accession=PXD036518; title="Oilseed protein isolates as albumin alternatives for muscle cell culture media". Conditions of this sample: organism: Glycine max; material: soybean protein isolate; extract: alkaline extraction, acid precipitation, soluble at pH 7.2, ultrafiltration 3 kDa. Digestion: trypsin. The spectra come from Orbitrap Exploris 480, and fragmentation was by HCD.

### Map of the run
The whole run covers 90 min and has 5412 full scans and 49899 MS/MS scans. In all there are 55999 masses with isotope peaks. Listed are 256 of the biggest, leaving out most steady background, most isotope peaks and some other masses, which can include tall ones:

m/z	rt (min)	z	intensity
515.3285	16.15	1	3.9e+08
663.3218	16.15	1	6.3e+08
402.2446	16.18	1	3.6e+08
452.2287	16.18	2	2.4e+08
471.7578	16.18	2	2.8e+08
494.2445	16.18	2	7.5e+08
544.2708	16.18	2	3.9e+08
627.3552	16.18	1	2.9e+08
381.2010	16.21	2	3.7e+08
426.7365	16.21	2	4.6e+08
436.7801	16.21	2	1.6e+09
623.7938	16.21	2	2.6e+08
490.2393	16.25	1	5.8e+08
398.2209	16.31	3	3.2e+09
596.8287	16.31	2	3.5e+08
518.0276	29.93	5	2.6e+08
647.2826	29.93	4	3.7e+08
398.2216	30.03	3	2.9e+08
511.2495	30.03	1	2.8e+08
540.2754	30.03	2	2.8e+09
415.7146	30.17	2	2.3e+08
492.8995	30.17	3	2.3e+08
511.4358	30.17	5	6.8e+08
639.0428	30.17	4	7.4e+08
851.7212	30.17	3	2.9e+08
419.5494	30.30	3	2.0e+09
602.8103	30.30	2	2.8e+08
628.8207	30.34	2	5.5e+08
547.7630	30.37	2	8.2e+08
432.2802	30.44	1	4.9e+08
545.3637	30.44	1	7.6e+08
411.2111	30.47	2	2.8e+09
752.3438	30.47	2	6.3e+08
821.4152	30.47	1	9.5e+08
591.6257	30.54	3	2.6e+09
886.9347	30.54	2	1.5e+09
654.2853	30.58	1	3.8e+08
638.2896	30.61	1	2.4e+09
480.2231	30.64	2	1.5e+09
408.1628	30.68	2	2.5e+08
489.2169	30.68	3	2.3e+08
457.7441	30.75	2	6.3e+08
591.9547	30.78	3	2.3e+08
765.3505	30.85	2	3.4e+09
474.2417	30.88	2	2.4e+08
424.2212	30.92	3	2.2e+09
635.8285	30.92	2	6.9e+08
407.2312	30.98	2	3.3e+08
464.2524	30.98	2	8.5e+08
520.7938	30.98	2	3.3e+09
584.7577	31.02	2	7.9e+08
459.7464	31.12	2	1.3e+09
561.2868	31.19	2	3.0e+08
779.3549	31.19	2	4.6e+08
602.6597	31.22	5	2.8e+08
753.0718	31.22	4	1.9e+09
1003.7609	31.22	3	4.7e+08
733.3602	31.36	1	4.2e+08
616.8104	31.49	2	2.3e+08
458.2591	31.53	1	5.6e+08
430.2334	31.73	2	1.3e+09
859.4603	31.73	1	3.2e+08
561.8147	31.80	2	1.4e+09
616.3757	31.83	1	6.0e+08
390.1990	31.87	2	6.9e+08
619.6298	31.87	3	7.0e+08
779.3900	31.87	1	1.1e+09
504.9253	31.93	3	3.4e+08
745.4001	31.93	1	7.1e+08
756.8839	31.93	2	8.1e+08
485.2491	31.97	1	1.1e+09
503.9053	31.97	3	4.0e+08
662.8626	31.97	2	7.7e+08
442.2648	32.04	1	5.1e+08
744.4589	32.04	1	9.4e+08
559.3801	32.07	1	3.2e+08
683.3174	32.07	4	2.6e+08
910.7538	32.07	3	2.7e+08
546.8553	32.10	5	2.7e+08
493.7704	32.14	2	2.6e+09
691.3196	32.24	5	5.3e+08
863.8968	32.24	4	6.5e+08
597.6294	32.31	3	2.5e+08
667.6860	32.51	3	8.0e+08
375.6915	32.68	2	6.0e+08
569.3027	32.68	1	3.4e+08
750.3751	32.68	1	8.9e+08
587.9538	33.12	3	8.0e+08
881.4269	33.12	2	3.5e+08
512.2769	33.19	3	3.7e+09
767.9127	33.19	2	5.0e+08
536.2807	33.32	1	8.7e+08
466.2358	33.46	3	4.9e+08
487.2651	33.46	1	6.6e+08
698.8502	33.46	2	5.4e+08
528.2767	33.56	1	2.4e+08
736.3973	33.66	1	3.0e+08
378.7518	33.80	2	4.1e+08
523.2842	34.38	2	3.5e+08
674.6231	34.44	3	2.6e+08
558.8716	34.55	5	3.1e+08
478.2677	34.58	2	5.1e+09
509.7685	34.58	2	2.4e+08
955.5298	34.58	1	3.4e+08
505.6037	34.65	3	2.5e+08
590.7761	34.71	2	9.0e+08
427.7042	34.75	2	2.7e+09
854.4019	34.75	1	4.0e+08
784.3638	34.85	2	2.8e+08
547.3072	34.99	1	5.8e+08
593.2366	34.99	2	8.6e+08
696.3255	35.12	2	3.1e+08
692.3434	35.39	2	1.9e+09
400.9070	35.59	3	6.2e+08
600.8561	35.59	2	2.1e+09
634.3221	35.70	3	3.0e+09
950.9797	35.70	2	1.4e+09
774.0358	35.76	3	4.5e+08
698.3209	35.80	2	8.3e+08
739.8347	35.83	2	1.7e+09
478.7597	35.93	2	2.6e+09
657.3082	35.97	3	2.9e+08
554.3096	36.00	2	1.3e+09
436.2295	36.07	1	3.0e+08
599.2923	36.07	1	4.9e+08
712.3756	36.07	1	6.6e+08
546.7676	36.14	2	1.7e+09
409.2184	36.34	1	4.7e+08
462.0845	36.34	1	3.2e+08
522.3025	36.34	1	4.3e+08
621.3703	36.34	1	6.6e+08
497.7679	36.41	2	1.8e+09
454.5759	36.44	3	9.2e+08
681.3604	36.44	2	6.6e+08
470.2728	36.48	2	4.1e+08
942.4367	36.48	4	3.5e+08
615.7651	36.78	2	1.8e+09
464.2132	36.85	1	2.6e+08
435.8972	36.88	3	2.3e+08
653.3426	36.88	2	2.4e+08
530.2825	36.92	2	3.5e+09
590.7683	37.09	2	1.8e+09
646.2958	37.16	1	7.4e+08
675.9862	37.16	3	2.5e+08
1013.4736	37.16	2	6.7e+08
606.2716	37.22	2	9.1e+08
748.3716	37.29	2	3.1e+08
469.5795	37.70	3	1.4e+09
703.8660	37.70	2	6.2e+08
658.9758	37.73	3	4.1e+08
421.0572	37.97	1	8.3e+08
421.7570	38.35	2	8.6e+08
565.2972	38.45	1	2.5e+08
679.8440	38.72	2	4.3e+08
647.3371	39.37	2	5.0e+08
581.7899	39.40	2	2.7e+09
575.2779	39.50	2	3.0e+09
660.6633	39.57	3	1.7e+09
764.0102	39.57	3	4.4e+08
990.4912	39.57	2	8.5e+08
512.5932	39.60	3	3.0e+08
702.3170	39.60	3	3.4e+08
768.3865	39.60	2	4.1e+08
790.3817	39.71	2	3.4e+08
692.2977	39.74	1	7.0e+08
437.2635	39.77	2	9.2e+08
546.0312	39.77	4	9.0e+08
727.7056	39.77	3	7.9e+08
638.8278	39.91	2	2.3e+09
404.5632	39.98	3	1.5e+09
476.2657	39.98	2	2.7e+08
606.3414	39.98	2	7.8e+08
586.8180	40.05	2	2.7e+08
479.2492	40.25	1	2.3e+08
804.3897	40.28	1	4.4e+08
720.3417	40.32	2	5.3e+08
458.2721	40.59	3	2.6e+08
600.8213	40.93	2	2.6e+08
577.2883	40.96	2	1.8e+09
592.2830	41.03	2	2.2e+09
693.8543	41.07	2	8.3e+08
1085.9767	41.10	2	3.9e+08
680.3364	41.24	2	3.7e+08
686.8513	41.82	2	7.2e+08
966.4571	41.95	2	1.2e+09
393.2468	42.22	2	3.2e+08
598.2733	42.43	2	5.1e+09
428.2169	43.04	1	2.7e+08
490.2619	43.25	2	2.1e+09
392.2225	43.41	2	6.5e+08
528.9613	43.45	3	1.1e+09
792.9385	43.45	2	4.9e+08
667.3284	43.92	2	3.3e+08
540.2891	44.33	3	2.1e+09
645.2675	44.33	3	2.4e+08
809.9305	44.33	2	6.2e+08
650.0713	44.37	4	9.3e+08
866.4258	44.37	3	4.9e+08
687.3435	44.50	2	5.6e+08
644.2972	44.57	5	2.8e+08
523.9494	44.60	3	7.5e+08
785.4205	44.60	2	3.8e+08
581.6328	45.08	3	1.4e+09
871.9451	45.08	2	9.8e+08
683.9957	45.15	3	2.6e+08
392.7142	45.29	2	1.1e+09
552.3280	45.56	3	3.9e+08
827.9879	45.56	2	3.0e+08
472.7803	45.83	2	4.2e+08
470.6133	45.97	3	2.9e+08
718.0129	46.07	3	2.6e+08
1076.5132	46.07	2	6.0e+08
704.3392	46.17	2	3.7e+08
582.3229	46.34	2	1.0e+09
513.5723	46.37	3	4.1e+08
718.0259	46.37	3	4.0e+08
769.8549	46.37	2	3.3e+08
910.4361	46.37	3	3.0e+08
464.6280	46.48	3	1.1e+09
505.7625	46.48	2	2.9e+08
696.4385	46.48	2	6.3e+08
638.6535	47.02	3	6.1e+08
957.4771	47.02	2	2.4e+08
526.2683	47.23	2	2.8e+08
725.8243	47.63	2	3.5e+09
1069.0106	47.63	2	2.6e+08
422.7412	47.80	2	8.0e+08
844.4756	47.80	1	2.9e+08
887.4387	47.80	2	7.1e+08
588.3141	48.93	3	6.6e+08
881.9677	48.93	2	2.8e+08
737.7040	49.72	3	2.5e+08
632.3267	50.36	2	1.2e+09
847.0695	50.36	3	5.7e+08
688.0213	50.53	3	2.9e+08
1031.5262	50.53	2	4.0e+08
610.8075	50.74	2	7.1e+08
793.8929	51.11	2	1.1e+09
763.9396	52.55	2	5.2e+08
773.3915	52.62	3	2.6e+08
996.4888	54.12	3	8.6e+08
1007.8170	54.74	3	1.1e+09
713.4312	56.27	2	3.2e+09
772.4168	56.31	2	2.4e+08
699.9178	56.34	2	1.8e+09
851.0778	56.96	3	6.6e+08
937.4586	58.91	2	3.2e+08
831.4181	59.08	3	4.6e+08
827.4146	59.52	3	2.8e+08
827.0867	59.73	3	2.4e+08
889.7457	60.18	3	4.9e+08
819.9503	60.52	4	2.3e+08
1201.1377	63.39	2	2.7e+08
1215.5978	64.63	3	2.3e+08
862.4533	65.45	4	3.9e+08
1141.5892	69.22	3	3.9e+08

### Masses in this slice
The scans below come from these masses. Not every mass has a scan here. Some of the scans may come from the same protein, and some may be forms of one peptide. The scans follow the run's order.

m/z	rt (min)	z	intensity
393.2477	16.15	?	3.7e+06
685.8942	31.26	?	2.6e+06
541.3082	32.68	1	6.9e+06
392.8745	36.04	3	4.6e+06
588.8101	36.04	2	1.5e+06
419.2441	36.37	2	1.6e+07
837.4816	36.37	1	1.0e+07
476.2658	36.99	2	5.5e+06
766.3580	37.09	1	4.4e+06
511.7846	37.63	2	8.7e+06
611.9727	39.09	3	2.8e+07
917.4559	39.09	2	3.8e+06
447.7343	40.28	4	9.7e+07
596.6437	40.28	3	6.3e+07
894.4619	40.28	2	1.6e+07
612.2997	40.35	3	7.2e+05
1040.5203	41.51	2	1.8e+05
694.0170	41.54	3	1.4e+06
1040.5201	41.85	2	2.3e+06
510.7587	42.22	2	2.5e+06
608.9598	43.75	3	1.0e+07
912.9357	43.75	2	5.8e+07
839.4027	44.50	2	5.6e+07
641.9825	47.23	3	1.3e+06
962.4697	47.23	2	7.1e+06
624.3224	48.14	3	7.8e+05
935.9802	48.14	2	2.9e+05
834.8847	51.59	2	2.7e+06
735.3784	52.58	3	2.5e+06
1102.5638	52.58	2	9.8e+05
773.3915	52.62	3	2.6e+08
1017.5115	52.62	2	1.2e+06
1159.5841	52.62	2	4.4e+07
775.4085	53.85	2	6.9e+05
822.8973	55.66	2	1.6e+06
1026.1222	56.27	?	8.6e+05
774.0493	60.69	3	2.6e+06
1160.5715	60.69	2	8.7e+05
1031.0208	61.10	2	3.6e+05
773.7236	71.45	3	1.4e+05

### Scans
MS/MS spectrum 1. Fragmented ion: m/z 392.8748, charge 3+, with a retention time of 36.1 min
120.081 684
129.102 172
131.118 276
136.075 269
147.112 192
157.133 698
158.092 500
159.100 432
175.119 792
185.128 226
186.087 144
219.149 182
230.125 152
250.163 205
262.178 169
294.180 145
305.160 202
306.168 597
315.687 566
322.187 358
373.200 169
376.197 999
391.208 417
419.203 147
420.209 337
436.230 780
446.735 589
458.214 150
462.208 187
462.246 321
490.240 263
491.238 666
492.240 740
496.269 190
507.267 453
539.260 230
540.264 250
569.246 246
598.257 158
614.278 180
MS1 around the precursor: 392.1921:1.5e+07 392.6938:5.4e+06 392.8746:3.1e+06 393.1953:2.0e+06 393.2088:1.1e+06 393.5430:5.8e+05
Fragment assignments:
mz,ion
120.08,immonium F
158.09,a2
175.12,y1
186.09,b2
315.69,y5++
373.20,y6++
446.74,y7++
496.27,y8++
Rank 1: NAVFDGELRR
Estimated confidence: 0.99

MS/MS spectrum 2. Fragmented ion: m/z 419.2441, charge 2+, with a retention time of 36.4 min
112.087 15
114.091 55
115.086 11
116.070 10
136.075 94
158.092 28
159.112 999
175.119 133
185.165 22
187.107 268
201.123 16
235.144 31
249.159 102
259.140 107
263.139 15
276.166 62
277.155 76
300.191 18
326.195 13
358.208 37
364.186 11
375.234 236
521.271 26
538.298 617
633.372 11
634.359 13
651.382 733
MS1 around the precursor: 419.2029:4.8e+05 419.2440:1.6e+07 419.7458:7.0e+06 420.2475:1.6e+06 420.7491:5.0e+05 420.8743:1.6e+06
Fragment assignments:
mz,ion
112.09,immonium R-NH3
136.08,immonium Y
158.09,y1-NH3
159.11,a2
175.12,y1
187.11,b2
201.12,int(VT)
235.14,int(YV-CO)
249.16,int(IY-CO)
259.14,y2-NH3
263.14,int(YV)
276.17,y2
277.16,int(IY)
300.19,b3
326.20,y5++
358.21,y3-NH3
364.19,int(YVT)
375.23,y3
521.27,y4-NH3
538.30,y4
633.37,y5-H2O
634.36,y5-NH3
651.38,y5
Rank 1: SVIYVTR
Estimated confidence: 0.99

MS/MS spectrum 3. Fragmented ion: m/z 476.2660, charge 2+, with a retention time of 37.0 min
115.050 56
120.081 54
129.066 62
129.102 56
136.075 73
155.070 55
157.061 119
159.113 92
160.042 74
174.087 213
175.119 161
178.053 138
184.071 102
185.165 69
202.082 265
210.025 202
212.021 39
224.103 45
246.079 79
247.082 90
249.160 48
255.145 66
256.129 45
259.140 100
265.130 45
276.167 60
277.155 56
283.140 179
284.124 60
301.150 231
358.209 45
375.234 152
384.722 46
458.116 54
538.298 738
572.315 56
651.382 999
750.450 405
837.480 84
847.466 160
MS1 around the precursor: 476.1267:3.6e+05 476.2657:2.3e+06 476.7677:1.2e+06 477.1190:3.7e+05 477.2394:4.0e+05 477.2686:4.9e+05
Relative to scan 2, this peptide measures about 114.04 Da heavier. Recurring here: scan 2's y1, y2, y3, y4 and y5. Shifted by that mass: scan 2's b2 to 301.15 (b3 here).
Fragment assignments:
mz,ion
136.08,immonium Y
174.09,a2
175.12,y1
184.07,b2-H2O
202.08,b2
249.16,int(IY-CO)
259.14,y2-NH3
276.17,y2
277.16,int(IY)
283.14,b3-H2O
284.12,b3-NH3
301.15,b3
358.21,y3-NH3
375.23,y3
538.30,y4
651.38,y5
750.45,y6
837.48,y7
Rank 1: NSVIYVTR
Estimated confidence: 0.99

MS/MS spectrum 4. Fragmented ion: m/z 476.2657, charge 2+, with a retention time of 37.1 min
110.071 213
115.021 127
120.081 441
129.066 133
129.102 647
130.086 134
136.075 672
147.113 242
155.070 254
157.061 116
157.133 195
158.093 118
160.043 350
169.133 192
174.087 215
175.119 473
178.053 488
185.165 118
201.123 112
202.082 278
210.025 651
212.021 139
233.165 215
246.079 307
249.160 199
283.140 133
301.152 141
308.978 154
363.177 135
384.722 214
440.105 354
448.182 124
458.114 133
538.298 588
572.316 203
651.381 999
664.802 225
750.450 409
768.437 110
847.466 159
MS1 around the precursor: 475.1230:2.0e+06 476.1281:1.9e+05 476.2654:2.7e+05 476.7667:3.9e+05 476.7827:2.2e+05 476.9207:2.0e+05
The same precursor as scan 3 and at about the same time. Shared peaks include scan 3's b2, b3, y1, y4, y5 and y6.
Fragment assignments:
mz,ion
136.08,immonium Y
158.09,y1-NH3
174.09,a2
175.12,y1
202.08,b2
283.14,b3-H2O
301.15,b3
538.30,y4
651.38,y5
750.45,y6
Rank 1: NSVIYVTR
Estimated confidence: 0.98

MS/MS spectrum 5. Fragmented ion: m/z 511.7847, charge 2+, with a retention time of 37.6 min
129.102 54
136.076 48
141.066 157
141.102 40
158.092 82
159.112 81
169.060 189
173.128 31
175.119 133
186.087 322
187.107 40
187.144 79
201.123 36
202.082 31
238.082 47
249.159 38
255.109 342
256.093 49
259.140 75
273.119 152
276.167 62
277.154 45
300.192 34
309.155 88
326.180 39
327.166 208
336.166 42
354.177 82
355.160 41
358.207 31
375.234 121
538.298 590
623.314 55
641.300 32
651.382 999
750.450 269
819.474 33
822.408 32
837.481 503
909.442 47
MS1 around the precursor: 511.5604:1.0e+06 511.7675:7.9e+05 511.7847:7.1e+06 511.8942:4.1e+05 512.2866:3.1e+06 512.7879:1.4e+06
Compared with scan 3, the neutral mass is about 71.04 Da heavier. Recurring here: that scan's y1, y2, y3, y4, y5, y6 and y7. Moved by the same mass: scan 3's b2 to 273.12 (b3 here).
Fragment assignments:
mz,ion
136.08,immonium Y
158.09,a2
159.11,int(SV-CO)
169.06,b2-NH3
173.13,int(VT-CO)
175.12,y1
186.09,b2
187.11,int(SV)
201.12,int(VT)
202.08,int(NS)
249.16,int(IY-CO)
255.11,b3-H2O
256.09,b3-NH3
259.14,y2-NH3
273.12,b3
276.17,y2
277.15,int(IY)
300.19,int(SVI)
354.18,b4-H2O
355.16,b4-NH3
358.21,y3-NH3
375.23,y3
538.30,y4
651.38,y5
750.45,y6
819.47,y7-H2O
837.48,y7
Rank 1: ANSVIYVTR
Estimated confidence: 0.99

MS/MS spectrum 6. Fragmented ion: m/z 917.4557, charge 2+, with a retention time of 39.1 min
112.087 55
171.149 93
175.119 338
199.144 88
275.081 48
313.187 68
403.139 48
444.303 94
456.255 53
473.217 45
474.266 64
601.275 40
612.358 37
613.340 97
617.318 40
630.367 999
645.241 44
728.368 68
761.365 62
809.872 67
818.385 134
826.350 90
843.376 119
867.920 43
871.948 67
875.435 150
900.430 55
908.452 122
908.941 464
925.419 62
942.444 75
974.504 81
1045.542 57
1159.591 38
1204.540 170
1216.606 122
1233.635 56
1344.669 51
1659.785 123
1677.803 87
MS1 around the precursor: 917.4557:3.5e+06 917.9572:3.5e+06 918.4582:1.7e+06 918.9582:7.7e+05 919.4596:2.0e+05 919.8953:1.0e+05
Fragment assignments:
mz,ion
112.09,immonium R-NH3
171.15,a2
175.12,y1
199.14,b2
275.08,int(NC[Carbamidomethyl])
313.19,b3
403.14,int(NC[Carbamidomethyl]Q)
444.30,y3
456.26,int(GELR)
473.22,b4
601.28,b5
612.36,y5-H2O
613.34,y5-NH3
617.32,y11++
630.37,y5
728.37,y6-NH3
761.37,y13++
809.87,y14-NH3++
818.39,y14++
826.35,b8-NH3
843.38,b8
867.92,y15++
875.44,y7-NH3
908.45,parent-H2O++
908.94,parent-NH3++
925.42,b9-NH3
942.44,b9
974.50,y8-NH3
1045.54,y9-NH3
1159.59,y10-NH3
1204.54,b11
1216.61,y11-NH3
1233.64,y11
1344.67,y12-NH3
1659.79,b15
Rank 1: VVNC[Carbamidomethyl]QGNAVFDGELRR
Estimated confidence: 0.99

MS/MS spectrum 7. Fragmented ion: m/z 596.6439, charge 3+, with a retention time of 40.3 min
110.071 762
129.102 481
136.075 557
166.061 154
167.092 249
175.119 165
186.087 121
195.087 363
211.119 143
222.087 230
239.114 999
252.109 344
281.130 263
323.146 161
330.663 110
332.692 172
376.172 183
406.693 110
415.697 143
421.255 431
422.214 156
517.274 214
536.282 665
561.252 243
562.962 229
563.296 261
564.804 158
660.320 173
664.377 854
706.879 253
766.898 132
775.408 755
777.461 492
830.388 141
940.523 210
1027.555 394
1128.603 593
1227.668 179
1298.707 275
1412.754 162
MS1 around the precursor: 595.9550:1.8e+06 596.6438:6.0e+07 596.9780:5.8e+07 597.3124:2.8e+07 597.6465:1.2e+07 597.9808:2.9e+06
Fragment assignments:
mz,ion
110.07,immonium H
136.08,immonium Y
175.12,y1
186.09,int(NA)
211.12,a2
239.11,b2
252.11,int(HN)
281.13,b5++
323.15,int(HNA)
330.66,b6++
332.69,y5++
376.17,b3
415.70,b8-H2O++
421.26,y3
422.21,int(HNAV)
517.27,y13+++
536.28,y4
561.25,b5
562.96,y14+++
563.30,y14+++ isotope
564.80,y9++
660.32,b6
664.38,y5
706.88,y12++
766.90,y13-NH3++
775.41,y13++
777.46,y6
830.39,b8-H2O
940.52,y7
1027.56,y8
1128.60,y9
1227.67,y10
1298.71,y11
1412.75,y12
Rank 1: THHNAVTSYLKDVFR
Estimated confidence: 0.99

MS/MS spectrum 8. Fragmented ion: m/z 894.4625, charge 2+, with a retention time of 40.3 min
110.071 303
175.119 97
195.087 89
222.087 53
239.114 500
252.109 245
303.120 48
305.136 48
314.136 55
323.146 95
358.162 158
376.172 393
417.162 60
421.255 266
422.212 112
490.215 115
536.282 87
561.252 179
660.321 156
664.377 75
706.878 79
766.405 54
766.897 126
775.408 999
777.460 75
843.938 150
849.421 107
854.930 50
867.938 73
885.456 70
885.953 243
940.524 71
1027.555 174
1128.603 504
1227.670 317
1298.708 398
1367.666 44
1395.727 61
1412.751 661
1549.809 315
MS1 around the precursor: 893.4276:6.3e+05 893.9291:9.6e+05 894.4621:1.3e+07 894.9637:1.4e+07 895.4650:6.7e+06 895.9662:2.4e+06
The same neutral mass as scan 7, at another charge and at about the same time. The peaks in common include that scan's y7, y8, y9, y10, y11, y12, y12++ and y13++.
Fragment assignments:
mz,ion
110.07,immonium H
175.12,y1
239.11,b2
252.11,int(HN)
323.15,int(HNA)
358.16,b3-H2O
376.17,b3
421.26,y3
422.21,int(HNAV)
490.22,b4
536.28,y4
561.25,b5
660.32,b6
664.38,y5
706.88,y12++
766.41,y13-H2O++
766.90,y13-NH3++
775.41,y13++
777.46,y6
843.94,y14++
885.46,parent-H2O++
885.95,parent-NH3++
940.52,y7
1027.56,y8
1128.60,y9
1227.67,y10
1298.71,y11
1367.67,b12
1395.73,y12-NH3
1412.75,y12
1549.81,y13
Rank 1: THHNAVTSYLKDVFR
Estimated confidence: 0.99

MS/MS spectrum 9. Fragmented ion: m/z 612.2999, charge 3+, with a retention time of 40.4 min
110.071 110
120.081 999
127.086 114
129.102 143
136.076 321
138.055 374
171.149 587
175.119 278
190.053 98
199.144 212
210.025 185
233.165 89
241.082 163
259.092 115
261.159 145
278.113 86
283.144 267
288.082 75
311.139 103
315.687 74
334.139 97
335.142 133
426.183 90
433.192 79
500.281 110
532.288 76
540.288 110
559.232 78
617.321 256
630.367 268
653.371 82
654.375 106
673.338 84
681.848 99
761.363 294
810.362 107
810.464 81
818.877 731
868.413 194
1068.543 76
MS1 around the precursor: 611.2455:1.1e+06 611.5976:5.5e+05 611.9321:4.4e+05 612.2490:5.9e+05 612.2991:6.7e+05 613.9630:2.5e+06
Relative to scan 6, the neutral mass is about 0.98 Da heavier. Recurring here: that scan's b2, y1, y5, y11++ and y13++. Moved by the same mass, divided by the ion's charge: that scan's y14++ to 818.88, y15++ to 868.41.
Fragment assignments:
mz,ion
120.08,immonium F
171.15,a2
175.12,y1
199.14,b2
315.69,y5++
617.32,y11++
630.37,y5
761.36,y13++
810.36,y14-NH3++
818.88,y14++
868.41,y15++
Rank 1: VVN[Deamidated]C[Carbamidomethyl]QGNAVFDGELRR
Estimated confidence: 0.85

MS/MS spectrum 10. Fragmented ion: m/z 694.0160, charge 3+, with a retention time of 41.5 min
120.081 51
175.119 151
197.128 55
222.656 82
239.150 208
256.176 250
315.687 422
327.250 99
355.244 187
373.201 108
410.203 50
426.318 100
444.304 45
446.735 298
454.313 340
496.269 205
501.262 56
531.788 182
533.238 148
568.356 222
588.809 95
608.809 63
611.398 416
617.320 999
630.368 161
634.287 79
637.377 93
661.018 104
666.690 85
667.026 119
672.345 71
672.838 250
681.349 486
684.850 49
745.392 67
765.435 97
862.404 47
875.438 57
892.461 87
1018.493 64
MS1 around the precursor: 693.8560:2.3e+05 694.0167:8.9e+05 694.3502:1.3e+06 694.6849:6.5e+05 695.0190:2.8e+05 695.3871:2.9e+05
Compared with scan 6, the neutral mass is about 246.13 Da heavier. Shared peaks include scan 6's y1, y3, y5 and y11++.
Fragment assignments:
mz,ion
120.08,b2-NH3++
175.12,y1
222.66,y3++
239.15,b2-NH3
256.18,b2
315.69,y5++
327.25,a3
355.24,b3
373.20,y6++
426.32,a4
444.30,y3
446.74,y7++
454.31,b4
496.27,y8++
531.79,y9++
568.36,b5
588.81,y10++
608.81,y11-NH3++
617.32,y11++
630.37,y5
672.35,y12-H2O++
672.84,y12-NH3++
681.35,y12++
745.39,y6
875.44,y7-NH3
892.46,y7
Rank 1: VRVVNC[Trioxidation]QGNAVFDGELRR
Estimated confidence: 0.90

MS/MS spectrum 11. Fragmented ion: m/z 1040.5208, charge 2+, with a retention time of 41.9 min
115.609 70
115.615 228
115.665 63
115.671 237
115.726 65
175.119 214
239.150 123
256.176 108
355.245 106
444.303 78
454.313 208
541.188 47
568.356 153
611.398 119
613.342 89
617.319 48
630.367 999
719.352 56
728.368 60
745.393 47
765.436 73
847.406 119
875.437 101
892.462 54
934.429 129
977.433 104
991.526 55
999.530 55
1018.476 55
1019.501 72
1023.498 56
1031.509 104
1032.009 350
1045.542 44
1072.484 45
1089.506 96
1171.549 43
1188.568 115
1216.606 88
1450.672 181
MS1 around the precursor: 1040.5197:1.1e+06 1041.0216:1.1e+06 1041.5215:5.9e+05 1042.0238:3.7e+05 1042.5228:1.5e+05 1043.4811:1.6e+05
Same neutral mass as scan 10, at another charge and at about the same time. The peaks in common include that scan's b4, b5, y1, y3, y5, y6, y7 and y11++.
Fragment assignments:
mz,ion
175.12,y1
239.15,b2-NH3
256.18,b2
355.25,b3
444.30,y3
454.31,b4
568.36,b5
613.34,y5-NH3
617.32,y11++
630.37,y5
719.35,b6
728.37,y6-NH3
745.39,y6
847.41,b7
875.44,y7-NH3
892.46,y7
991.53,y8
1018.48,b9
1031.51,parent-H2O++
1032.01,parent-NH3++
1045.54,y9-NH3
1072.48,b10-NH3
1089.51,b10
1171.55,b11-NH3
1188.57,b11
1216.61,y11-NH3
1450.67,b13
Rank 1: VRVVNC[Trioxidation]QGNAVFDGELRR
Estimated confidence: 0.90

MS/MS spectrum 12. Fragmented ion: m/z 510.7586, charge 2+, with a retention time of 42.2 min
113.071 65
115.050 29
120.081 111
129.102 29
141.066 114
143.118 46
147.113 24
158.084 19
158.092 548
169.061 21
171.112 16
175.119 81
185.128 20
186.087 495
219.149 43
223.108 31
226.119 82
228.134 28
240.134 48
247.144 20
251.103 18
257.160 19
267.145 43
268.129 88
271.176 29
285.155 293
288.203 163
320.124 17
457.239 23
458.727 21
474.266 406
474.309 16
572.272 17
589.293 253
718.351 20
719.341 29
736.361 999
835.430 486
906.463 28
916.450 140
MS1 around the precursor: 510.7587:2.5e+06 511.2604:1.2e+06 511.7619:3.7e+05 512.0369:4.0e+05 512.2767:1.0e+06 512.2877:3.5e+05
Fragment assignments:
mz,ion
120.08,immonium F
143.12,int(AV-CO)
158.09,a2
169.06,b2-NH3
171.11,int(AV)
175.12,y1
186.09,b2
219.15,int(VF-CO)
247.14,int(VF)
257.16,a3
267.15,b3-H2O
268.13,b3-NH3
271.18,y2-NH3
285.16,b3
288.20,y2
320.12,int(FDG)
457.24,y4-NH3
474.27,y4
572.27,y5-NH3
589.29,y5
718.35,y6-H2O
719.34,y6-NH3
736.36,y6
835.43,y7
906.46,y8
Rank 1: NAVFDGELR
Estimated confidence: 0.99

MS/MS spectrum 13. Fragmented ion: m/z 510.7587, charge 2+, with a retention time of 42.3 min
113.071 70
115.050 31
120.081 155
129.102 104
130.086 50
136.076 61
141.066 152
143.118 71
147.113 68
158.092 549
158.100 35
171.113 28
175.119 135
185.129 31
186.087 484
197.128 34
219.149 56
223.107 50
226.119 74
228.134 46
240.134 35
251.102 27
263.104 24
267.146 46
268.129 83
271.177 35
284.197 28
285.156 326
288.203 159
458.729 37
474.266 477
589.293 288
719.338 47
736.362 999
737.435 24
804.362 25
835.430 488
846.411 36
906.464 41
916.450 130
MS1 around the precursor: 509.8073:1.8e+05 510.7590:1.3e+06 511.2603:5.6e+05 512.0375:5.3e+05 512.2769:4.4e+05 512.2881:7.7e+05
The same precursor as scan 12 and at about the same time. The peaks in common include that scan's b3, y1, y2, y4, y5, y6, y7 and y8.
Fragment assignments:
mz,ion
120.08,immonium F
143.12,int(AV-CO)
158.09,a2
171.11,int(AV)
175.12,y1
186.09,b2
263.10,int(FD)
267.15,b3-H2O
268.13,b3-NH3
271.18,y2-NH3
285.16,b3
288.20,y2
474.27,y4
589.29,y5
719.34,y6-NH3
736.36,y6
835.43,y7
906.46,y8
Rank 1: NAVFDGELR
Estimated confidence: 0.99

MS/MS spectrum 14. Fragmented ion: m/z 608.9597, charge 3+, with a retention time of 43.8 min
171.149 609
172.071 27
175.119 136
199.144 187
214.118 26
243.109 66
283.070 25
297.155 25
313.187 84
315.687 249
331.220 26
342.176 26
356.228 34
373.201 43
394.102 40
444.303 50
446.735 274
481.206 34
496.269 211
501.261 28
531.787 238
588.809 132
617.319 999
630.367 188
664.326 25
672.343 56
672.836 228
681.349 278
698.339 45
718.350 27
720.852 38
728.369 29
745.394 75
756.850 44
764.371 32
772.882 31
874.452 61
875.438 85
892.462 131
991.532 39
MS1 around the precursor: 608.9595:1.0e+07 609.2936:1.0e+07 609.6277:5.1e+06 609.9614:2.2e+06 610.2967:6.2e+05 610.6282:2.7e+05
Relative to scan 6, the neutral mass is about 9.04 Da lighter. Shared peaks include scan 6's b2, b3, y1, y3, y5 and y11++. Moved by the same mass, divided by the ion's charge: scan 6's y13++ to 756.85.
Fragment assignments:
mz,ion
171.15,a2
172.07,int(GN)
175.12,y1
199.14,b2
214.12,int(VN)
243.11,int(GNA)
313.19,b3
315.69,y5++
331.22,y2
342.18,int(GNAV)
373.20,y6++
394.10,int(NC[Trioxidation]Q)
444.30,y3
446.74,y7++
496.27,y8++
531.79,y9++
588.81,y10++
617.32,y11++
630.37,y5
672.34,y12-H2O++
672.84,y12-NH3++
681.35,y12++
728.37,y6-NH3
745.39,y6
756.85,y13++
874.45,y7-H2O
875.44,y7-NH3
892.46,y7
991.53,y8
Rank 1: VVNC[Trioxidation]QGNAVFDGELRR
Estimated confidence: 0.90

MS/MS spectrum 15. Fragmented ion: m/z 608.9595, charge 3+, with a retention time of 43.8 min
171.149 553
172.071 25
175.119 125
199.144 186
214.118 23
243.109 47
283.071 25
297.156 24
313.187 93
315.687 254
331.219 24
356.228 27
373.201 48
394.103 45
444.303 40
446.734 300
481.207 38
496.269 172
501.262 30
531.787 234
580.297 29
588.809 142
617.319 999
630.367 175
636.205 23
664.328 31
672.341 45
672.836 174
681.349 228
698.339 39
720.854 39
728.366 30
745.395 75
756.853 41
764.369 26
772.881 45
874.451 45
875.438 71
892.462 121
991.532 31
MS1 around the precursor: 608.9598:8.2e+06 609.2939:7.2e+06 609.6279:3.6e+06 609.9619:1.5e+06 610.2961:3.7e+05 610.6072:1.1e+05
Same precursor as scan 14 and at about the same time. Shared peaks include that scan's y7++, y8, y8++, y9++, y10++, y11++, y12++ and y13++.
Fragment assignments:
mz,ion
171.15,a2
172.07,int(GN)
175.12,y1
199.14,b2
214.12,int(VN)
243.11,int(GNA)
313.19,b3
315.69,y5++
331.22,y2
373.20,y6++
394.10,int(NC[Trioxidation]Q)
444.30,y3
446.73,y7++
496.27,y8++
531.79,y9++
580.30,y10-NH3++
588.81,y10++
617.32,y11++
630.37,y5
672.34,y12-H2O++
672.84,y12-NH3++
681.35,y12++
728.37,y6-NH3
745.40,y6
756.85,y13++
874.45,y7-H2O
875.44,y7-NH3
892.46,y7
991.53,y8
Rank 1: VVNC[Trioxidation]QGNAVFDGELRR
Estimated confidence: 0.90

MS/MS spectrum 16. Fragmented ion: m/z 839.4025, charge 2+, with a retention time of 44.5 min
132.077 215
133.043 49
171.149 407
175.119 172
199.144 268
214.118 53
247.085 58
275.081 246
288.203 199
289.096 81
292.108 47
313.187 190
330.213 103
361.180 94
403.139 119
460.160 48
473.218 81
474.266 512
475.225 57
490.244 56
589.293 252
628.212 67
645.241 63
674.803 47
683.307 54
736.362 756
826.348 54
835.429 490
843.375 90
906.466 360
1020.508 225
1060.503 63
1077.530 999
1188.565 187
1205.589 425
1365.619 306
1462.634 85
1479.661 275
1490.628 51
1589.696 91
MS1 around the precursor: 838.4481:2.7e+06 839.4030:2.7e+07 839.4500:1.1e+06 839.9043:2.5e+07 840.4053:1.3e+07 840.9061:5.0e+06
Relative to scan 6, this peptide measures about 156.11 Da lighter. Shared peaks include that scan's b2, b3, b4, b8 and y1. Shifted by that mass, divided by the ion's charge: scan 6's y3 to 288.20 (y2 here), y5 to 474.27 (y4 here), y11 to 1077.53 (y10 here), y13++ to 683.31 (y12++ here).
Fragment assignments:
mz,ion
133.04,immonium C(cam)
171.15,a2
175.12,y1
199.14,b2
214.12,int(VN)
247.09,int(NC[Carbamidomethyl]-CO)
275.08,int(NC[Carbamidomethyl])
288.20,y2
289.10,int(C[Carbamidomethyl]Q)
313.19,b3
403.14,int(NC[Carbamidomethyl]Q)
460.16,int(NC[Carbamidomethyl]QG)
473.22,b4
474.27,y4
589.29,y5
674.80,y12-NH3++
683.31,y12++
736.36,y6
826.35,b8-NH3
835.43,y7
843.38,b8
906.47,y8
1020.51,y9
1060.50,y10-NH3
1077.53,y10
1188.57,y11-NH3
1205.59,y11
1365.62,y12
1462.63,y13-NH3
1479.66,y13
Rank 1: VVNC[Carbamidomethyl]QGNAVFDGELR
Estimated confidence: 0.99

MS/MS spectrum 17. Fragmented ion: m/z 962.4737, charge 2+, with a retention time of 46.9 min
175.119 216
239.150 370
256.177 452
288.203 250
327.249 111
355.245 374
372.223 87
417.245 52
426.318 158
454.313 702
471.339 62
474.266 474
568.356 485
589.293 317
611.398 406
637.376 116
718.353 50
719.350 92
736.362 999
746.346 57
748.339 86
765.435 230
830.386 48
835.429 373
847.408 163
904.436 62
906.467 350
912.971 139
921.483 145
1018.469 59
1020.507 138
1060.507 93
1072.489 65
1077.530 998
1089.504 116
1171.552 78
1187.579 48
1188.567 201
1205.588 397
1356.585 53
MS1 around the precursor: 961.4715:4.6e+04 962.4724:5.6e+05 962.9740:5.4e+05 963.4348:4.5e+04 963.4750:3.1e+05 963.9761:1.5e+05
Relative to scan 10, this peptide measures about 156.09 Da lighter. The peaks in common include scan 10's b2, b3, b4, b5 and y1. Shifted by that mass: that scan's y3 to 288.20 (y2 here), y5 to 474.27 (y4 here), y6 to 589.29 (y5 here), y7 to 736.36 (y6 here).
Fragment assignments:
mz,ion
175.12,y1
239.15,b2-NH3
256.18,b2
288.20,y2
327.25,a3
355.25,b3
417.25,y3
426.32,a4
454.31,b4
474.27,y4
568.36,b5
589.29,y5
718.35,y6-H2O
719.35,b6
736.36,y6
830.39,b7-NH3
835.43,y7
847.41,b7
904.44,b8
906.47,y8
1018.47,b9
1020.51,y9
1060.51,y10-NH3
1072.49,b10-NH3
1077.53,y10
1089.50,b10
1171.55,b11-NH3
1187.58,y11-H2O
1188.57,b11
1205.59,y11
1356.59,y12
Rank 1: VRVVNC[Trioxidation]QGNAVFDGELR
Estimated confidence: 0.90

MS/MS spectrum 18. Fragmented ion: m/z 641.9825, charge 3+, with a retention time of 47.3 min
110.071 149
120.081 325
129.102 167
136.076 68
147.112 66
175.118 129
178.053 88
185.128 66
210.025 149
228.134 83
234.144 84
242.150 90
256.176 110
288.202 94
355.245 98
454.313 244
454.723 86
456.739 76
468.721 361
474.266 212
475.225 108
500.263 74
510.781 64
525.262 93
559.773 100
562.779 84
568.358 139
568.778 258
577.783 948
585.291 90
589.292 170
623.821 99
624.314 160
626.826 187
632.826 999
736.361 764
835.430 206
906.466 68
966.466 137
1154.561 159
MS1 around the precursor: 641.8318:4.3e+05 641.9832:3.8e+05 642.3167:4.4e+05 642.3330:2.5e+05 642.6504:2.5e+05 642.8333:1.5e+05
Same neutral mass as scan 17, in a different charge state and at about the same time. The peaks in common include scan 17's b5, y1, y2, y4, y5, y6, y7 and y8.
Fragment assignments:
mz,ion
120.08,b2-NH3++
175.12,y1
256.18,b2
288.20,y2
355.25,b3
454.31,b4
474.27,y4
568.36,b5
589.29,y5
736.36,y6
835.43,y7
906.47,y8
Rank 1: VRVVNC[Trioxidation]QGNAVFDGELR
Estimated confidence: 0.85

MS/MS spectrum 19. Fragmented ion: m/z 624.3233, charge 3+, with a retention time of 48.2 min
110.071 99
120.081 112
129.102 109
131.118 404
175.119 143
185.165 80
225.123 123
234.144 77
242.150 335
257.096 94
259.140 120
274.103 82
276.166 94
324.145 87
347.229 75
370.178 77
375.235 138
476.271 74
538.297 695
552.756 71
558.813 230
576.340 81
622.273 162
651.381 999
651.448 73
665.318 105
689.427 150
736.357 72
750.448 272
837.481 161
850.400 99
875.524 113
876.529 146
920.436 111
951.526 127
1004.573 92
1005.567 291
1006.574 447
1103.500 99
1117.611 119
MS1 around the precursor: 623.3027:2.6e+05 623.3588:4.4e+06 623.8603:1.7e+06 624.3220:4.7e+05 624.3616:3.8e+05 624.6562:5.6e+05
Relative to scan 5, the neutral mass is about 848.39 Da heavier. The peaks in common include that scan's y1, y2, y3, y4, y5, y6 and y7.
Fragment assignments:
mz,ion
110.07,immonium H
175.12,y1
259.14,y2-NH3
276.17,y2
324.15,int(HW)
375.24,y3
476.27,y8++
538.30,y4
622.27,b5
651.38,y5
750.45,y6
837.48,y7
920.44,b8
951.53,y8
1103.50,b10-H2O
Rank 1: SPHWNLNANSVIYVTR
Estimated confidence: 0.99

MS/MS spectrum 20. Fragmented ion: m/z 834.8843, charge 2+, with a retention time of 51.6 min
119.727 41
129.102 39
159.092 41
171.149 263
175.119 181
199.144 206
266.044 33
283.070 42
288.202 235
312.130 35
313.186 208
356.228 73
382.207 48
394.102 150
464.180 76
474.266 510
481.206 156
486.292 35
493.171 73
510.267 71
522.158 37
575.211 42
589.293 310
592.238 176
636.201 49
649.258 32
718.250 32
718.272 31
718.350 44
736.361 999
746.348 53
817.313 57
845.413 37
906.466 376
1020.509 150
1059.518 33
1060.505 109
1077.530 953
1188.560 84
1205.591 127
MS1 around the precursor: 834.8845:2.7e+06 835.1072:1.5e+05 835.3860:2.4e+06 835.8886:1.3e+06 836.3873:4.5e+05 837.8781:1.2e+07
Compared with scan 16, the neutral mass is about 9.04 Da lighter. The peaks in common include that scan's y2, y4, y5, y6, y8, y9, y10 and y11. Moved by the same mass: scan 16's b4 to 464.18.
Fragment assignments:
mz,ion
171.15,a2
175.12,y1
199.14,b2
266.04,int(NC[Trioxidation])
288.20,y2
313.19,b3
394.10,int(NC[Trioxidation]Q)
464.18,b4
474.27,y4
493.17,int(VNC[Trioxidation]Q)
575.21,b5-NH3
589.29,y5
592.24,b5
649.26,b6
718.35,y6-H2O
736.36,y6
817.31,b8-NH3
906.47,y8
1020.51,y9
1059.52,y10-H2O
1060.51,y10-NH3
1077.53,y10
1188.56,y11-NH3
1205.59,y11
Rank 1: VVNC[Trioxidation]QGNAVFDGELR
Estimated confidence: 0.90

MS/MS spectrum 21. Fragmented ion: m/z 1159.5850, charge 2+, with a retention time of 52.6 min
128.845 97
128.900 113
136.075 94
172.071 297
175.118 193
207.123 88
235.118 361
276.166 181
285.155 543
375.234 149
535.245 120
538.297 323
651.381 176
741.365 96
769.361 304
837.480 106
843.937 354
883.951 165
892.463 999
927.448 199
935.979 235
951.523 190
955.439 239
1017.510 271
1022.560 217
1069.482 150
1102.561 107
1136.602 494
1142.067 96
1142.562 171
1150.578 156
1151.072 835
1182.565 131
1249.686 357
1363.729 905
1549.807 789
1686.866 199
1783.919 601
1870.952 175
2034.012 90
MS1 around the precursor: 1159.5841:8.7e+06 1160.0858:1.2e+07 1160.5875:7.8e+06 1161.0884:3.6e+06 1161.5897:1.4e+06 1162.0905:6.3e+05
Compared with scan 19, the neutral mass is about 447.21 Da heavier. Shared peaks include that scan's y1, y2, y3, y4, y5, y7 and y8. Moved by the same mass: that scan's b5 to 1069.48 (b9 here).
Fragment assignments:
mz,ion
136.08,immonium Y
172.07,b2
175.12,y1
207.12,int(PH-CO)
235.12,int(PH)
276.17,y2
285.16,b3
375.23,y3
535.25,b5
538.30,y4
651.38,y5
741.37,a7
769.36,b7
837.48,y7
843.94,y14++
883.95,y15-NH3++
892.46,y15++
927.45,a8
935.98,y16++
951.52,y8
955.44,b8
1017.51,y17++
1022.56,y9
1069.48,b9
1102.56,y19++
1136.60,y10
1150.58,parent-H2O++
1151.07,parent-NH3++
1182.57,b10
1249.69,y11
1363.73,y12
1549.81,y13
1686.87,y14
1783.92,y15
1870.95,y16
2034.01,y17
Rank 1: NGIYSPHWNLNANSVIYVTR
Estimated confidence: 0.99

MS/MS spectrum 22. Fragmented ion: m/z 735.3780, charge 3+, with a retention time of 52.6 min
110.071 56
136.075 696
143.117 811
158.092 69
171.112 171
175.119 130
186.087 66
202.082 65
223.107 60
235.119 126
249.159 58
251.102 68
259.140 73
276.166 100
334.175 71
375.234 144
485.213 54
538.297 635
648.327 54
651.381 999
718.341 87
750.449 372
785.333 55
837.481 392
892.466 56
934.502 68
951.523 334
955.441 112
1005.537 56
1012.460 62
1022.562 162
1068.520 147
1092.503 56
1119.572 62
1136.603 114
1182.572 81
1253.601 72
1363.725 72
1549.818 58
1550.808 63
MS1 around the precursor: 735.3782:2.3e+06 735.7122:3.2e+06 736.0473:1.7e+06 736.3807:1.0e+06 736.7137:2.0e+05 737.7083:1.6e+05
Compared with scan 21, this peptide measures about 114.04 Da lighter. Shared peaks include that scan's y5, y7, y8, y9, y10, y12, y13 and y15++. Moved by the same mass: that scan's b3 to 171.11 (b2 here), b9 to 955.44 (b8 here), b10 to 1068.52 (b9 here).
Fragment assignments:
mz,ion
110.07,immonium H
136.08,immonium Y
143.12,a2
158.09,y1-NH3
171.11,b2
175.12,y1
186.09,int(NA)
202.08,int(NS)
223.11,int(YS-CO)
235.12,int(PH)
251.10,int(YS)
259.14,y2-NH3
276.17,y2
334.18,b3
375.23,y3
485.21,int(YSPH)
538.30,y4
648.33,int(PHWNL)
651.38,y5
750.45,y6
837.48,y7
892.47,y15++
934.50,y8-NH3
951.52,y8
955.44,b8
1005.54,y9-NH3
1022.56,y9
1068.52,b9
1119.57,y10-NH3
1136.60,y10
1182.57,b10
1253.60,b11
1363.73,y12
1549.82,y13
Rank 1: GIYSPHWNLNANSVIYVTR
Estimated confidence: 0.99

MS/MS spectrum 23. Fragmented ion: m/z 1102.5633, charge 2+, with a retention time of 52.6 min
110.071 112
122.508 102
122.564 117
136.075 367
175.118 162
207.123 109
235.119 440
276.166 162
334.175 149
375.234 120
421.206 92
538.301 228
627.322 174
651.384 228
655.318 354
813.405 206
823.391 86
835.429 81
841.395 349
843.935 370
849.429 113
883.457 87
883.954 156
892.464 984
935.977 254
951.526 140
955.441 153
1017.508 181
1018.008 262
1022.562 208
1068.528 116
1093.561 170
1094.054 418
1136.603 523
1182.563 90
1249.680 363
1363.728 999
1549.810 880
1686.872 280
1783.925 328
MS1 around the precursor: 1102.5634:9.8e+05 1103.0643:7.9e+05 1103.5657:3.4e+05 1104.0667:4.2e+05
Same neutral mass as scan 22, in a different charge state and at about the same time. The peaks in common include that scan's y4, y5, y8, y9, y10, y12, y13 and y15++.
Fragment assignments:
mz,ion
110.07,immonium H
136.08,immonium Y
175.12,y1
207.12,int(PH-CO)
235.12,int(PH)
276.17,y2
334.18,b3
375.23,y3
421.21,b4
538.30,y4
627.32,a6
651.38,y5
655.32,b6
813.41,a7
823.39,b7-H2O
835.43,y14-NH3++
841.40,b7
843.94,y14++
883.46,y15-H2O++
883.95,y15-NH3++
892.46,y15++
935.98,y16++
951.53,y8
955.44,b8
1017.51,y17++
1018.01,y17++ isotope
1022.56,y9
1068.53,b9
1093.56,parent-H2O++
1094.05,parent-NH3++
1136.60,y10
1182.56,b10
1249.68,y11
1363.73,y12
1549.81,y13
1686.87,y14
1783.93,y15
Rank 1: GIYSPHWNLNANSVIYVTR
Estimated confidence: 0.99

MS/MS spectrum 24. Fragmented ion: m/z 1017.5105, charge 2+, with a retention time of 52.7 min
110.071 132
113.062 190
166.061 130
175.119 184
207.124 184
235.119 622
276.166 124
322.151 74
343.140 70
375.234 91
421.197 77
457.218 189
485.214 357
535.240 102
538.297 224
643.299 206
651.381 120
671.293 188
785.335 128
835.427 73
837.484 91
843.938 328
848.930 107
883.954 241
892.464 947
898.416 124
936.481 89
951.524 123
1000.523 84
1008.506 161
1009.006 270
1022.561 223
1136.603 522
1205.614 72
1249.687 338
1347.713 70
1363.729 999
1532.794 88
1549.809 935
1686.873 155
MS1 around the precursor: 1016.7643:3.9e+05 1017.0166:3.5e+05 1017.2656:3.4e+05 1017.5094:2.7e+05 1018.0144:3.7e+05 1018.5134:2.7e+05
Against scan 19, the neutral mass is about 163.06 Da heavier. Recurring here: that scan's y1, y2, y3, y4, y5, y7 and y8. Moved by the same mass: scan 19's b5 to 785.34 (b6 here).
Fragment assignments:
mz,ion
110.07,immonium H
175.12,y1
207.12,int(PH-CO)
235.12,int(PH)
276.17,y2
322.15,int(SPH)
375.23,y3
421.20,int(PHW)
457.22,a4
485.21,b4
535.24,int(PHWN)
538.30,y4
643.30,a5
651.38,y5
671.29,b5
785.34,b6
835.43,y14-NH3++
837.48,y7
843.94,y14++
883.95,y15-NH3++
892.46,y15++
898.42,b7
951.52,y8
1008.51,parent-H2O++
1009.01,parent-NH3++
1022.56,y9
1136.60,y10
1249.69,y11
1363.73,y12
1532.79,y13-NH3
1549.81,y13
1686.87,y14
Rank 1: YSPHWNLNANSVIYVTR
Estimated confidence: 0.99

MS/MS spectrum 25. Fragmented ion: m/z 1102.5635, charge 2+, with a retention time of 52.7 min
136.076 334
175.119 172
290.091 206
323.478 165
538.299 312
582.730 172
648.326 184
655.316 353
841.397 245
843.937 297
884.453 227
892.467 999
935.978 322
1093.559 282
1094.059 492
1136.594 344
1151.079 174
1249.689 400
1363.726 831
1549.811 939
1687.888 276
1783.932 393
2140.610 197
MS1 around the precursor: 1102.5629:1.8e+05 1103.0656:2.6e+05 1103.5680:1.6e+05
The same neutral mass as scan 22, in a different charge state and at about the same time. Shared peaks include that scan's y1, y4, y10, y12, y13 and y15++.
Fragment assignments:
mz,ion
136.08,immonium Y
175.12,y1
538.30,y4
648.33,int(PHWNL)
655.32,b6
841.40,b7
843.94,y14++
892.47,y15++
935.98,y16++
1093.56,parent-H2O++
1094.06,parent-NH3++
1136.59,y10
1249.69,y11
1363.73,y12
1549.81,y13
1783.93,y15
Rank 1: GIYSPHWNLNANSVIYVTR
Estimated confidence: 0.99

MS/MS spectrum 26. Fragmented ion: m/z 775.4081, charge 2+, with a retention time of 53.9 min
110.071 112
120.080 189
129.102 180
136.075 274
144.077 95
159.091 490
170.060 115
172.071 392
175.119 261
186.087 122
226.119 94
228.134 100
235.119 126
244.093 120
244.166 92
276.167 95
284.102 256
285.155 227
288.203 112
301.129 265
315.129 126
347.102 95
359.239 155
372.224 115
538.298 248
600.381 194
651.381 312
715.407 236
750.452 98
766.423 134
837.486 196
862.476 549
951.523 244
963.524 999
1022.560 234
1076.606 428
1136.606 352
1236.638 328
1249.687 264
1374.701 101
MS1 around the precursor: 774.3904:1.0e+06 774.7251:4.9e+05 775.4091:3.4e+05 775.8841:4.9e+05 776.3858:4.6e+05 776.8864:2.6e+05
Compared with scan 19, the neutral mass is about 321.15 Da lighter. The peaks in common include that scan's y1, y2, y4, y5, y6, y7 and y8. Shifted by that mass: that scan's b5 to 301.13 (b2 here).
Fragment assignments:
mz,ion
136.08,immonium Y
159.09,immonium W
175.12,y1
276.17,y2
284.10,b2-NH3
301.13,b2
538.30,y4
651.38,y5
750.45,y6
837.49,y7
951.52,y8
1022.56,y9
1136.61,y10
1249.69,y11
Rank 1: WNLNANSVIYVTR
Estimated confidence: 0.99

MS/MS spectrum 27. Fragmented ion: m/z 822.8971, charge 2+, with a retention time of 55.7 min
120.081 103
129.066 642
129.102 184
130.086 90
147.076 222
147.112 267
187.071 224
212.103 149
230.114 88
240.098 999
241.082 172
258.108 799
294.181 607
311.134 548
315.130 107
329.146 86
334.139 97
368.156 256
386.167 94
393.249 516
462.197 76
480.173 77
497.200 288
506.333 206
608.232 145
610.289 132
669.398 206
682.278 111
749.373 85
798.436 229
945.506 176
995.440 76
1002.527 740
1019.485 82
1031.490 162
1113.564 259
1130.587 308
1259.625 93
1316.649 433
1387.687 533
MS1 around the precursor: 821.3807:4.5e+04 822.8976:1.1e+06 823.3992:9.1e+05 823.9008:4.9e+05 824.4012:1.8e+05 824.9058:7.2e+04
Fragment assignments:
mz,ion
120.08,immonium F
129.07,int(AG)
129.10,y1-H2O
130.09,y1-NH3
147.11,y1
187.07,int(GE)
230.11,a2
240.10,b2-H2O
241.08,b2-NH3
258.11,b2
294.18,y2
311.13,b3-H2O
315.13,int(GEQ)
329.15,b3
334.14,int(GFE)
368.16,b4-H2O
386.17,b4
393.25,y3
462.20,int(EQGF)
497.20,b5-H2O
506.33,y4
669.40,y5
682.28,b7-H2O
749.37,y13-H2O++
798.44,y6
945.51,y7
1002.53,y8
1113.56,y9-NH3
1130.59,y9
1259.63,y10
1316.65,y11
1387.69,y12
Rank 1: EQAGEQGFEYIVFK
Estimated confidence: 0.99

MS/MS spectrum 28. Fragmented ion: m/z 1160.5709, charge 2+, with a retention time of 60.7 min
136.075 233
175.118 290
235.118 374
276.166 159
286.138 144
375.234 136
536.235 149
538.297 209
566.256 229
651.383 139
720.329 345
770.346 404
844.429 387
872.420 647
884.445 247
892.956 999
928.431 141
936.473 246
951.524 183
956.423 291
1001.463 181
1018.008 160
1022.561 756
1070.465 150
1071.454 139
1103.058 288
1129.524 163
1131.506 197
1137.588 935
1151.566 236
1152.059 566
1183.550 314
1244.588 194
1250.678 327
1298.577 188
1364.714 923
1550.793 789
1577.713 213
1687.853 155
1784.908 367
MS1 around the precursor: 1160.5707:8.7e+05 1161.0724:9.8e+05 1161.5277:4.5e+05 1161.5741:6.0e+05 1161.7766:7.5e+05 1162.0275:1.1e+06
Relative to scan 21, the neutral mass is about 1.97 Da heavier. The peaks in common include that scan's y1, y2, y3, y4, y5, y8 and y9.
Fragment assignments:
mz,ion
136.08,immonium Y
175.12,y1
235.12,int(PH)
276.17,y2
286.14,b3
375.23,y3
536.24,b5
538.30,y4
651.38,y5
770.35,b7
844.43,y14++
884.45,y15-NH3++
892.96,y15++
928.43,a8
936.47,y16++
951.52,y8
956.42,b8
1018.01,y17++
1022.56,y9
1070.47,b9
1103.06,y19++
1137.59,y10
1151.57,parent-H2O++
1152.06,parent-NH3++
1183.55,b10
1250.68,y11
1298.58,b11
1364.71,y12
1550.79,y13
1687.85,y14
1784.91,y15
Rank 1: N[Deamidated]GIYSPHWNLN[Deamidated]ANSVIYVTR
Estimated confidence: 0.99

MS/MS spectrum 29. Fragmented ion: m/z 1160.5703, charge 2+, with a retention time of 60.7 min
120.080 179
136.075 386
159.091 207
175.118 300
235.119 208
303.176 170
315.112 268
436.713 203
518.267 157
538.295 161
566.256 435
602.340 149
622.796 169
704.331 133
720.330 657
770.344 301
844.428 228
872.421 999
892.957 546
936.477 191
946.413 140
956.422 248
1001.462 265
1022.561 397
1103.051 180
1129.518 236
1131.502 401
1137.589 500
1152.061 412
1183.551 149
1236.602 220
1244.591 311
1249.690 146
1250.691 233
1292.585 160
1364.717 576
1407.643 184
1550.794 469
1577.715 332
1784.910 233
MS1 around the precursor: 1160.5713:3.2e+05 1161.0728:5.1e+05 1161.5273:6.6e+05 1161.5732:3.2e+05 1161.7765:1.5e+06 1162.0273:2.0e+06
Same precursor as scan 28 and at about the same time. Shared peaks include scan 28's y10, y12, y13, y14++, y15, y15++, y16++ and y19++.
Fragment assignments:
mz,ion
136.08,immonium Y
159.09,immonium W
175.12,y1
235.12,int(PH)
538.30,y4
770.34,b7
844.43,y14++
892.96,y15++
936.48,y16++
956.42,b8
1022.56,y9
1103.05,y19++
1137.59,y10
1152.06,parent-NH3++
1183.55,b10
1364.72,y12
1550.79,y13
1784.91,y15
Rank 1: N[Deamidated]GIYSPHWNLN[Deamidated]ANSVIYVTR
Estimated confidence: 0.98

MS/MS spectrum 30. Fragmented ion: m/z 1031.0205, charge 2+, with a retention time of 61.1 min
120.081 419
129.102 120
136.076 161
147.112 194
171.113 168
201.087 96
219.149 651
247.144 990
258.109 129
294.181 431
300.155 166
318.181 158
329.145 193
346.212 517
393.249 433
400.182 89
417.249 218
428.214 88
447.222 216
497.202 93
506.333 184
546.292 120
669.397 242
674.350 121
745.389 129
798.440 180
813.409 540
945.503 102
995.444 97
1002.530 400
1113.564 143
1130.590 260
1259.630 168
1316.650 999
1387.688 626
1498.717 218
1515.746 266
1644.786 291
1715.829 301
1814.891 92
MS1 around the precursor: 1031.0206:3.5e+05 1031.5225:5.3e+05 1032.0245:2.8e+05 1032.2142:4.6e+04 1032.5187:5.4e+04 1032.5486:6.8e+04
Relative to scan 27, the neutral mass is about 416.25 Da heavier. Recurring here: that scan's y5, y6, y7, y8, y9, y10, y11 and y12. Shifted by that mass: scan 27's b2 to 674.35 (b6 here), b3 to 745.39 (b7 here).
Fragment assignments:
mz,ion
120.08,immonium F
129.10,y1-H2O
136.08,immonium Y
147.11,y1
171.11,int(VA)
201.09,int(AE)
219.15,a2
247.14,b2
258.11,int(EQ)
294.18,y2
300.16,int(VAE)
329.15,int(AEQ)
346.21,b3
393.25,y3
400.18,int(AEQA)
417.25,b4
428.21,int(VAEQ)
497.20,int(GFEY)
506.33,y4
546.29,b5
669.40,y5
674.35,b6
745.39,b7
798.44,y6
945.50,y7
1002.53,y8
1113.56,y9-NH3
1130.59,y9
1259.63,y10
1316.65,y11
1387.69,y12
1498.72,y13-NH3
1515.75,y13
1644.79,y14
1715.83,y15
1814.89,y16
Rank 1: FVVAEQAGEQGFEYIVFK
Estimated confidence: 0.99

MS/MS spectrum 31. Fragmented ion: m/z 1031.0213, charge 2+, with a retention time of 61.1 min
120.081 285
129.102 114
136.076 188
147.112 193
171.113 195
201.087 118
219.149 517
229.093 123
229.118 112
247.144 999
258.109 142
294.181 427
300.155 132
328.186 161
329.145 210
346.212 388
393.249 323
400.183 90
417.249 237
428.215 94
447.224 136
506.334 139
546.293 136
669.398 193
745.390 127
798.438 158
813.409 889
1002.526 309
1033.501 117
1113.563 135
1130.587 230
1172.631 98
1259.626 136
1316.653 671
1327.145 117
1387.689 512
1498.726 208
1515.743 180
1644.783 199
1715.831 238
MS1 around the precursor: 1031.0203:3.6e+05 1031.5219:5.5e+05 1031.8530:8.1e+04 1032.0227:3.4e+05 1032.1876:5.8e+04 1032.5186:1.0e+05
The same precursor as scan 30 and at about the same time. Recurring here: scan 30's y8, y9, y10, y11, y12, y13, y14 and y15.
Fragment assignments:
mz,ion
120.08,immonium F
129.10,y1-H2O
136.08,immonium Y
147.11,y1
171.11,int(VA)
201.09,int(AE)
219.15,a2
247.14,b2
258.11,int(EQ)
294.18,y2
300.16,int(VAE)
329.15,int(AEQ)
346.21,b3
393.25,y3
400.18,int(AEQA)
417.25,b4
428.22,int(VAEQ)
506.33,y4
546.29,b5
669.40,y5
745.39,b7
798.44,y6
1002.53,y8
1113.56,y9-NH3
1130.59,y9
1259.63,y10
1316.65,y11
1387.69,y12
1498.73,y13-NH3
1515.74,y13
1644.78,y14
1715.83,y15
Rank 1: FVVAEQAGEQGFEYIVFK
Estimated confidence: 0.99

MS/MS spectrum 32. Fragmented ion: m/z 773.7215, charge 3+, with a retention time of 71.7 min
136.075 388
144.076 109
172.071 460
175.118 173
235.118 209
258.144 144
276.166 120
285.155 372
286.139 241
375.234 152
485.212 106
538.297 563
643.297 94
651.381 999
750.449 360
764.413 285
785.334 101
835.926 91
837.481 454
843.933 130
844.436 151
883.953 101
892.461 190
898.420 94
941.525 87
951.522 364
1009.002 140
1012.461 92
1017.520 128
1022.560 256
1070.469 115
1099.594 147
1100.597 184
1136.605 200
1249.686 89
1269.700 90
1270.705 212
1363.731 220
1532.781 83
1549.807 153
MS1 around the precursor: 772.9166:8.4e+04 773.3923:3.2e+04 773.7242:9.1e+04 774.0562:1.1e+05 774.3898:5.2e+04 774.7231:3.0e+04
Fragment assignments:
mz,ion
136.08,immonium Y
175.12,y1
235.12,int(PH)
258.14,a3
276.17,y2
286.14,b3
375.23,y3
485.21,int(YSPH)
538.30,y4
651.38,y5
750.45,y6
837.48,y7
843.93,y14++
844.44,y14++ isotope
883.95,y15-NH3++
892.46,y15++
951.52,y8
1009.00,y17-NH3++
1017.52,y17++
1022.56,y9
1070.47,b9
1136.61,y10
1249.69,y11
1363.73,y12
1532.78,y13-NH3
1549.81,y13
Rank 1: N[Deamidated]GIYSPHWNLNANSVIYVTR
Estimated confidence: 0.45

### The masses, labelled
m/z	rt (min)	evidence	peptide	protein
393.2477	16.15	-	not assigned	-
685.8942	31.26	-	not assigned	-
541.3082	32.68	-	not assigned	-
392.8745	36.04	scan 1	NAVFDGELRR	GY4 (or a close relative)
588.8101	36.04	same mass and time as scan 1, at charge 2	NAVFDGELRR	GY4 (or a close relative)
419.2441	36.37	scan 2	SVIYVTR	GY4
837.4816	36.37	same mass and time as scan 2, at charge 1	SVIYVTR	GY4
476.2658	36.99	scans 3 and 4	NSVIYVTR	GY4
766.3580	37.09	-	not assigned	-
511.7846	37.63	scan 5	ANSVIYVTR	GY4
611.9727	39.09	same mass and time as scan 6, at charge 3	VVNC[Carbamidomethyl]QGNAVFDGELRR	GY4 (or a close relative)
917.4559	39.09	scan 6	VVNC[Carbamidomethyl]QGNAVFDGELRR	GY4 (or a close relative)
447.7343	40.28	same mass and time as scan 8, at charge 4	THHNAVTSYLKDVFR	GY4
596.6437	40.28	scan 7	THHNAVTSYLKDVFR	GY4
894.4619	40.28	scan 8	THHNAVTSYLKDVFR	GY4
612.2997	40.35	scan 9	VVN[Deamidated]C[Carbamidomethyl]QGNAVFDGELRR	GY4 (or a close relative)
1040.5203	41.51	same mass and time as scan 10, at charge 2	VRVVNC[Trioxidation]QGNAVFDGELRR	GY4 (or a close relative)
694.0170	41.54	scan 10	VRVVNC[Trioxidation]QGNAVFDGELRR	GY4 (or a close relative)
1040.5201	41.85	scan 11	VRVVNC[Trioxidation]QGNAVFDGELRR	GY4 (or a close relative)
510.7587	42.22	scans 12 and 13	NAVFDGELR	GY4 (or a close relative)
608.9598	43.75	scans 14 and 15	VVNC[Trioxidation]QGNAVFDGELRR	GY4 (or a close relative)
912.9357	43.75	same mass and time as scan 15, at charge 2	VVNC[Trioxidation]QGNAVFDGELRR	GY4 (or a close relative)
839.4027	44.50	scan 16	VVNC[Carbamidomethyl]QGNAVFDGELR	GY4 (or a close relative)
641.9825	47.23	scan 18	VRVVNC[Trioxidation]QGNAVFDGELR	GY4 (or a close relative)
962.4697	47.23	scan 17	VRVVNC[Trioxidation]QGNAVFDGELR	GY4 (or a close relative)
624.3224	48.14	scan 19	SPHWNLNANSVIYVTR	GY4
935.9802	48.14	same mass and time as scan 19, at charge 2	SPHWNLNANSVIYVTR	GY4
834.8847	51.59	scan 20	VVNC[Trioxidation]QGNAVFDGELR	GY4 (or a close relative)
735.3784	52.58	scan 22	GIYSPHWNLNANSVIYVTR	GY4
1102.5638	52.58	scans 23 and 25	GIYSPHWNLNANSVIYVTR	GY4
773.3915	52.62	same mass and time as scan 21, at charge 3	NGIYSPHWNLNANSVIYVTR	GY4
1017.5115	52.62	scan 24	YSPHWNLNANSVIYVTR	GY4
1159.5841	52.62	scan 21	NGIYSPHWNLNANSVIYVTR	GY4
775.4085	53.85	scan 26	WNLNANSVIYVTR	GY4
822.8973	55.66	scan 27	EQAGEQGFEYIVFK	GY4
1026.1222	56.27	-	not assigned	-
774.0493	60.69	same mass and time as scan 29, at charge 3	N[Deamidated]GIYSPHWNLN[Deamidated]ANSVIYVTR	GY4
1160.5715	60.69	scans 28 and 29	N[Deamidated]GIYSPHWNLN[Deamidated]ANSVIYVTR	GY4
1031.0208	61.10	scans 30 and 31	FVVAEQAGEQGFEYIVFK	GY4
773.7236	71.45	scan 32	N[Deamidated]GIYSPHWNLNANSVIYVTR (only a guess)	GY4, if the peptide is right

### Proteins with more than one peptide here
- Scans 1, 2, 3, 4, 5, 6, 7, 8, 9, 10, 11, 12, 13, 14, 15, 16, 17, 18, 19, 20, 21, 22, 23, 24, 25, 26, 27, 28, 29, 30 and 31: 17 peptides of Glycinin G4 (GY4, P02858). These scans cover residues 435-454, 459-476 and 486-518 of its 563 residues. 6 of the peptides could also come from a close relative. Scan 32 may belong here too.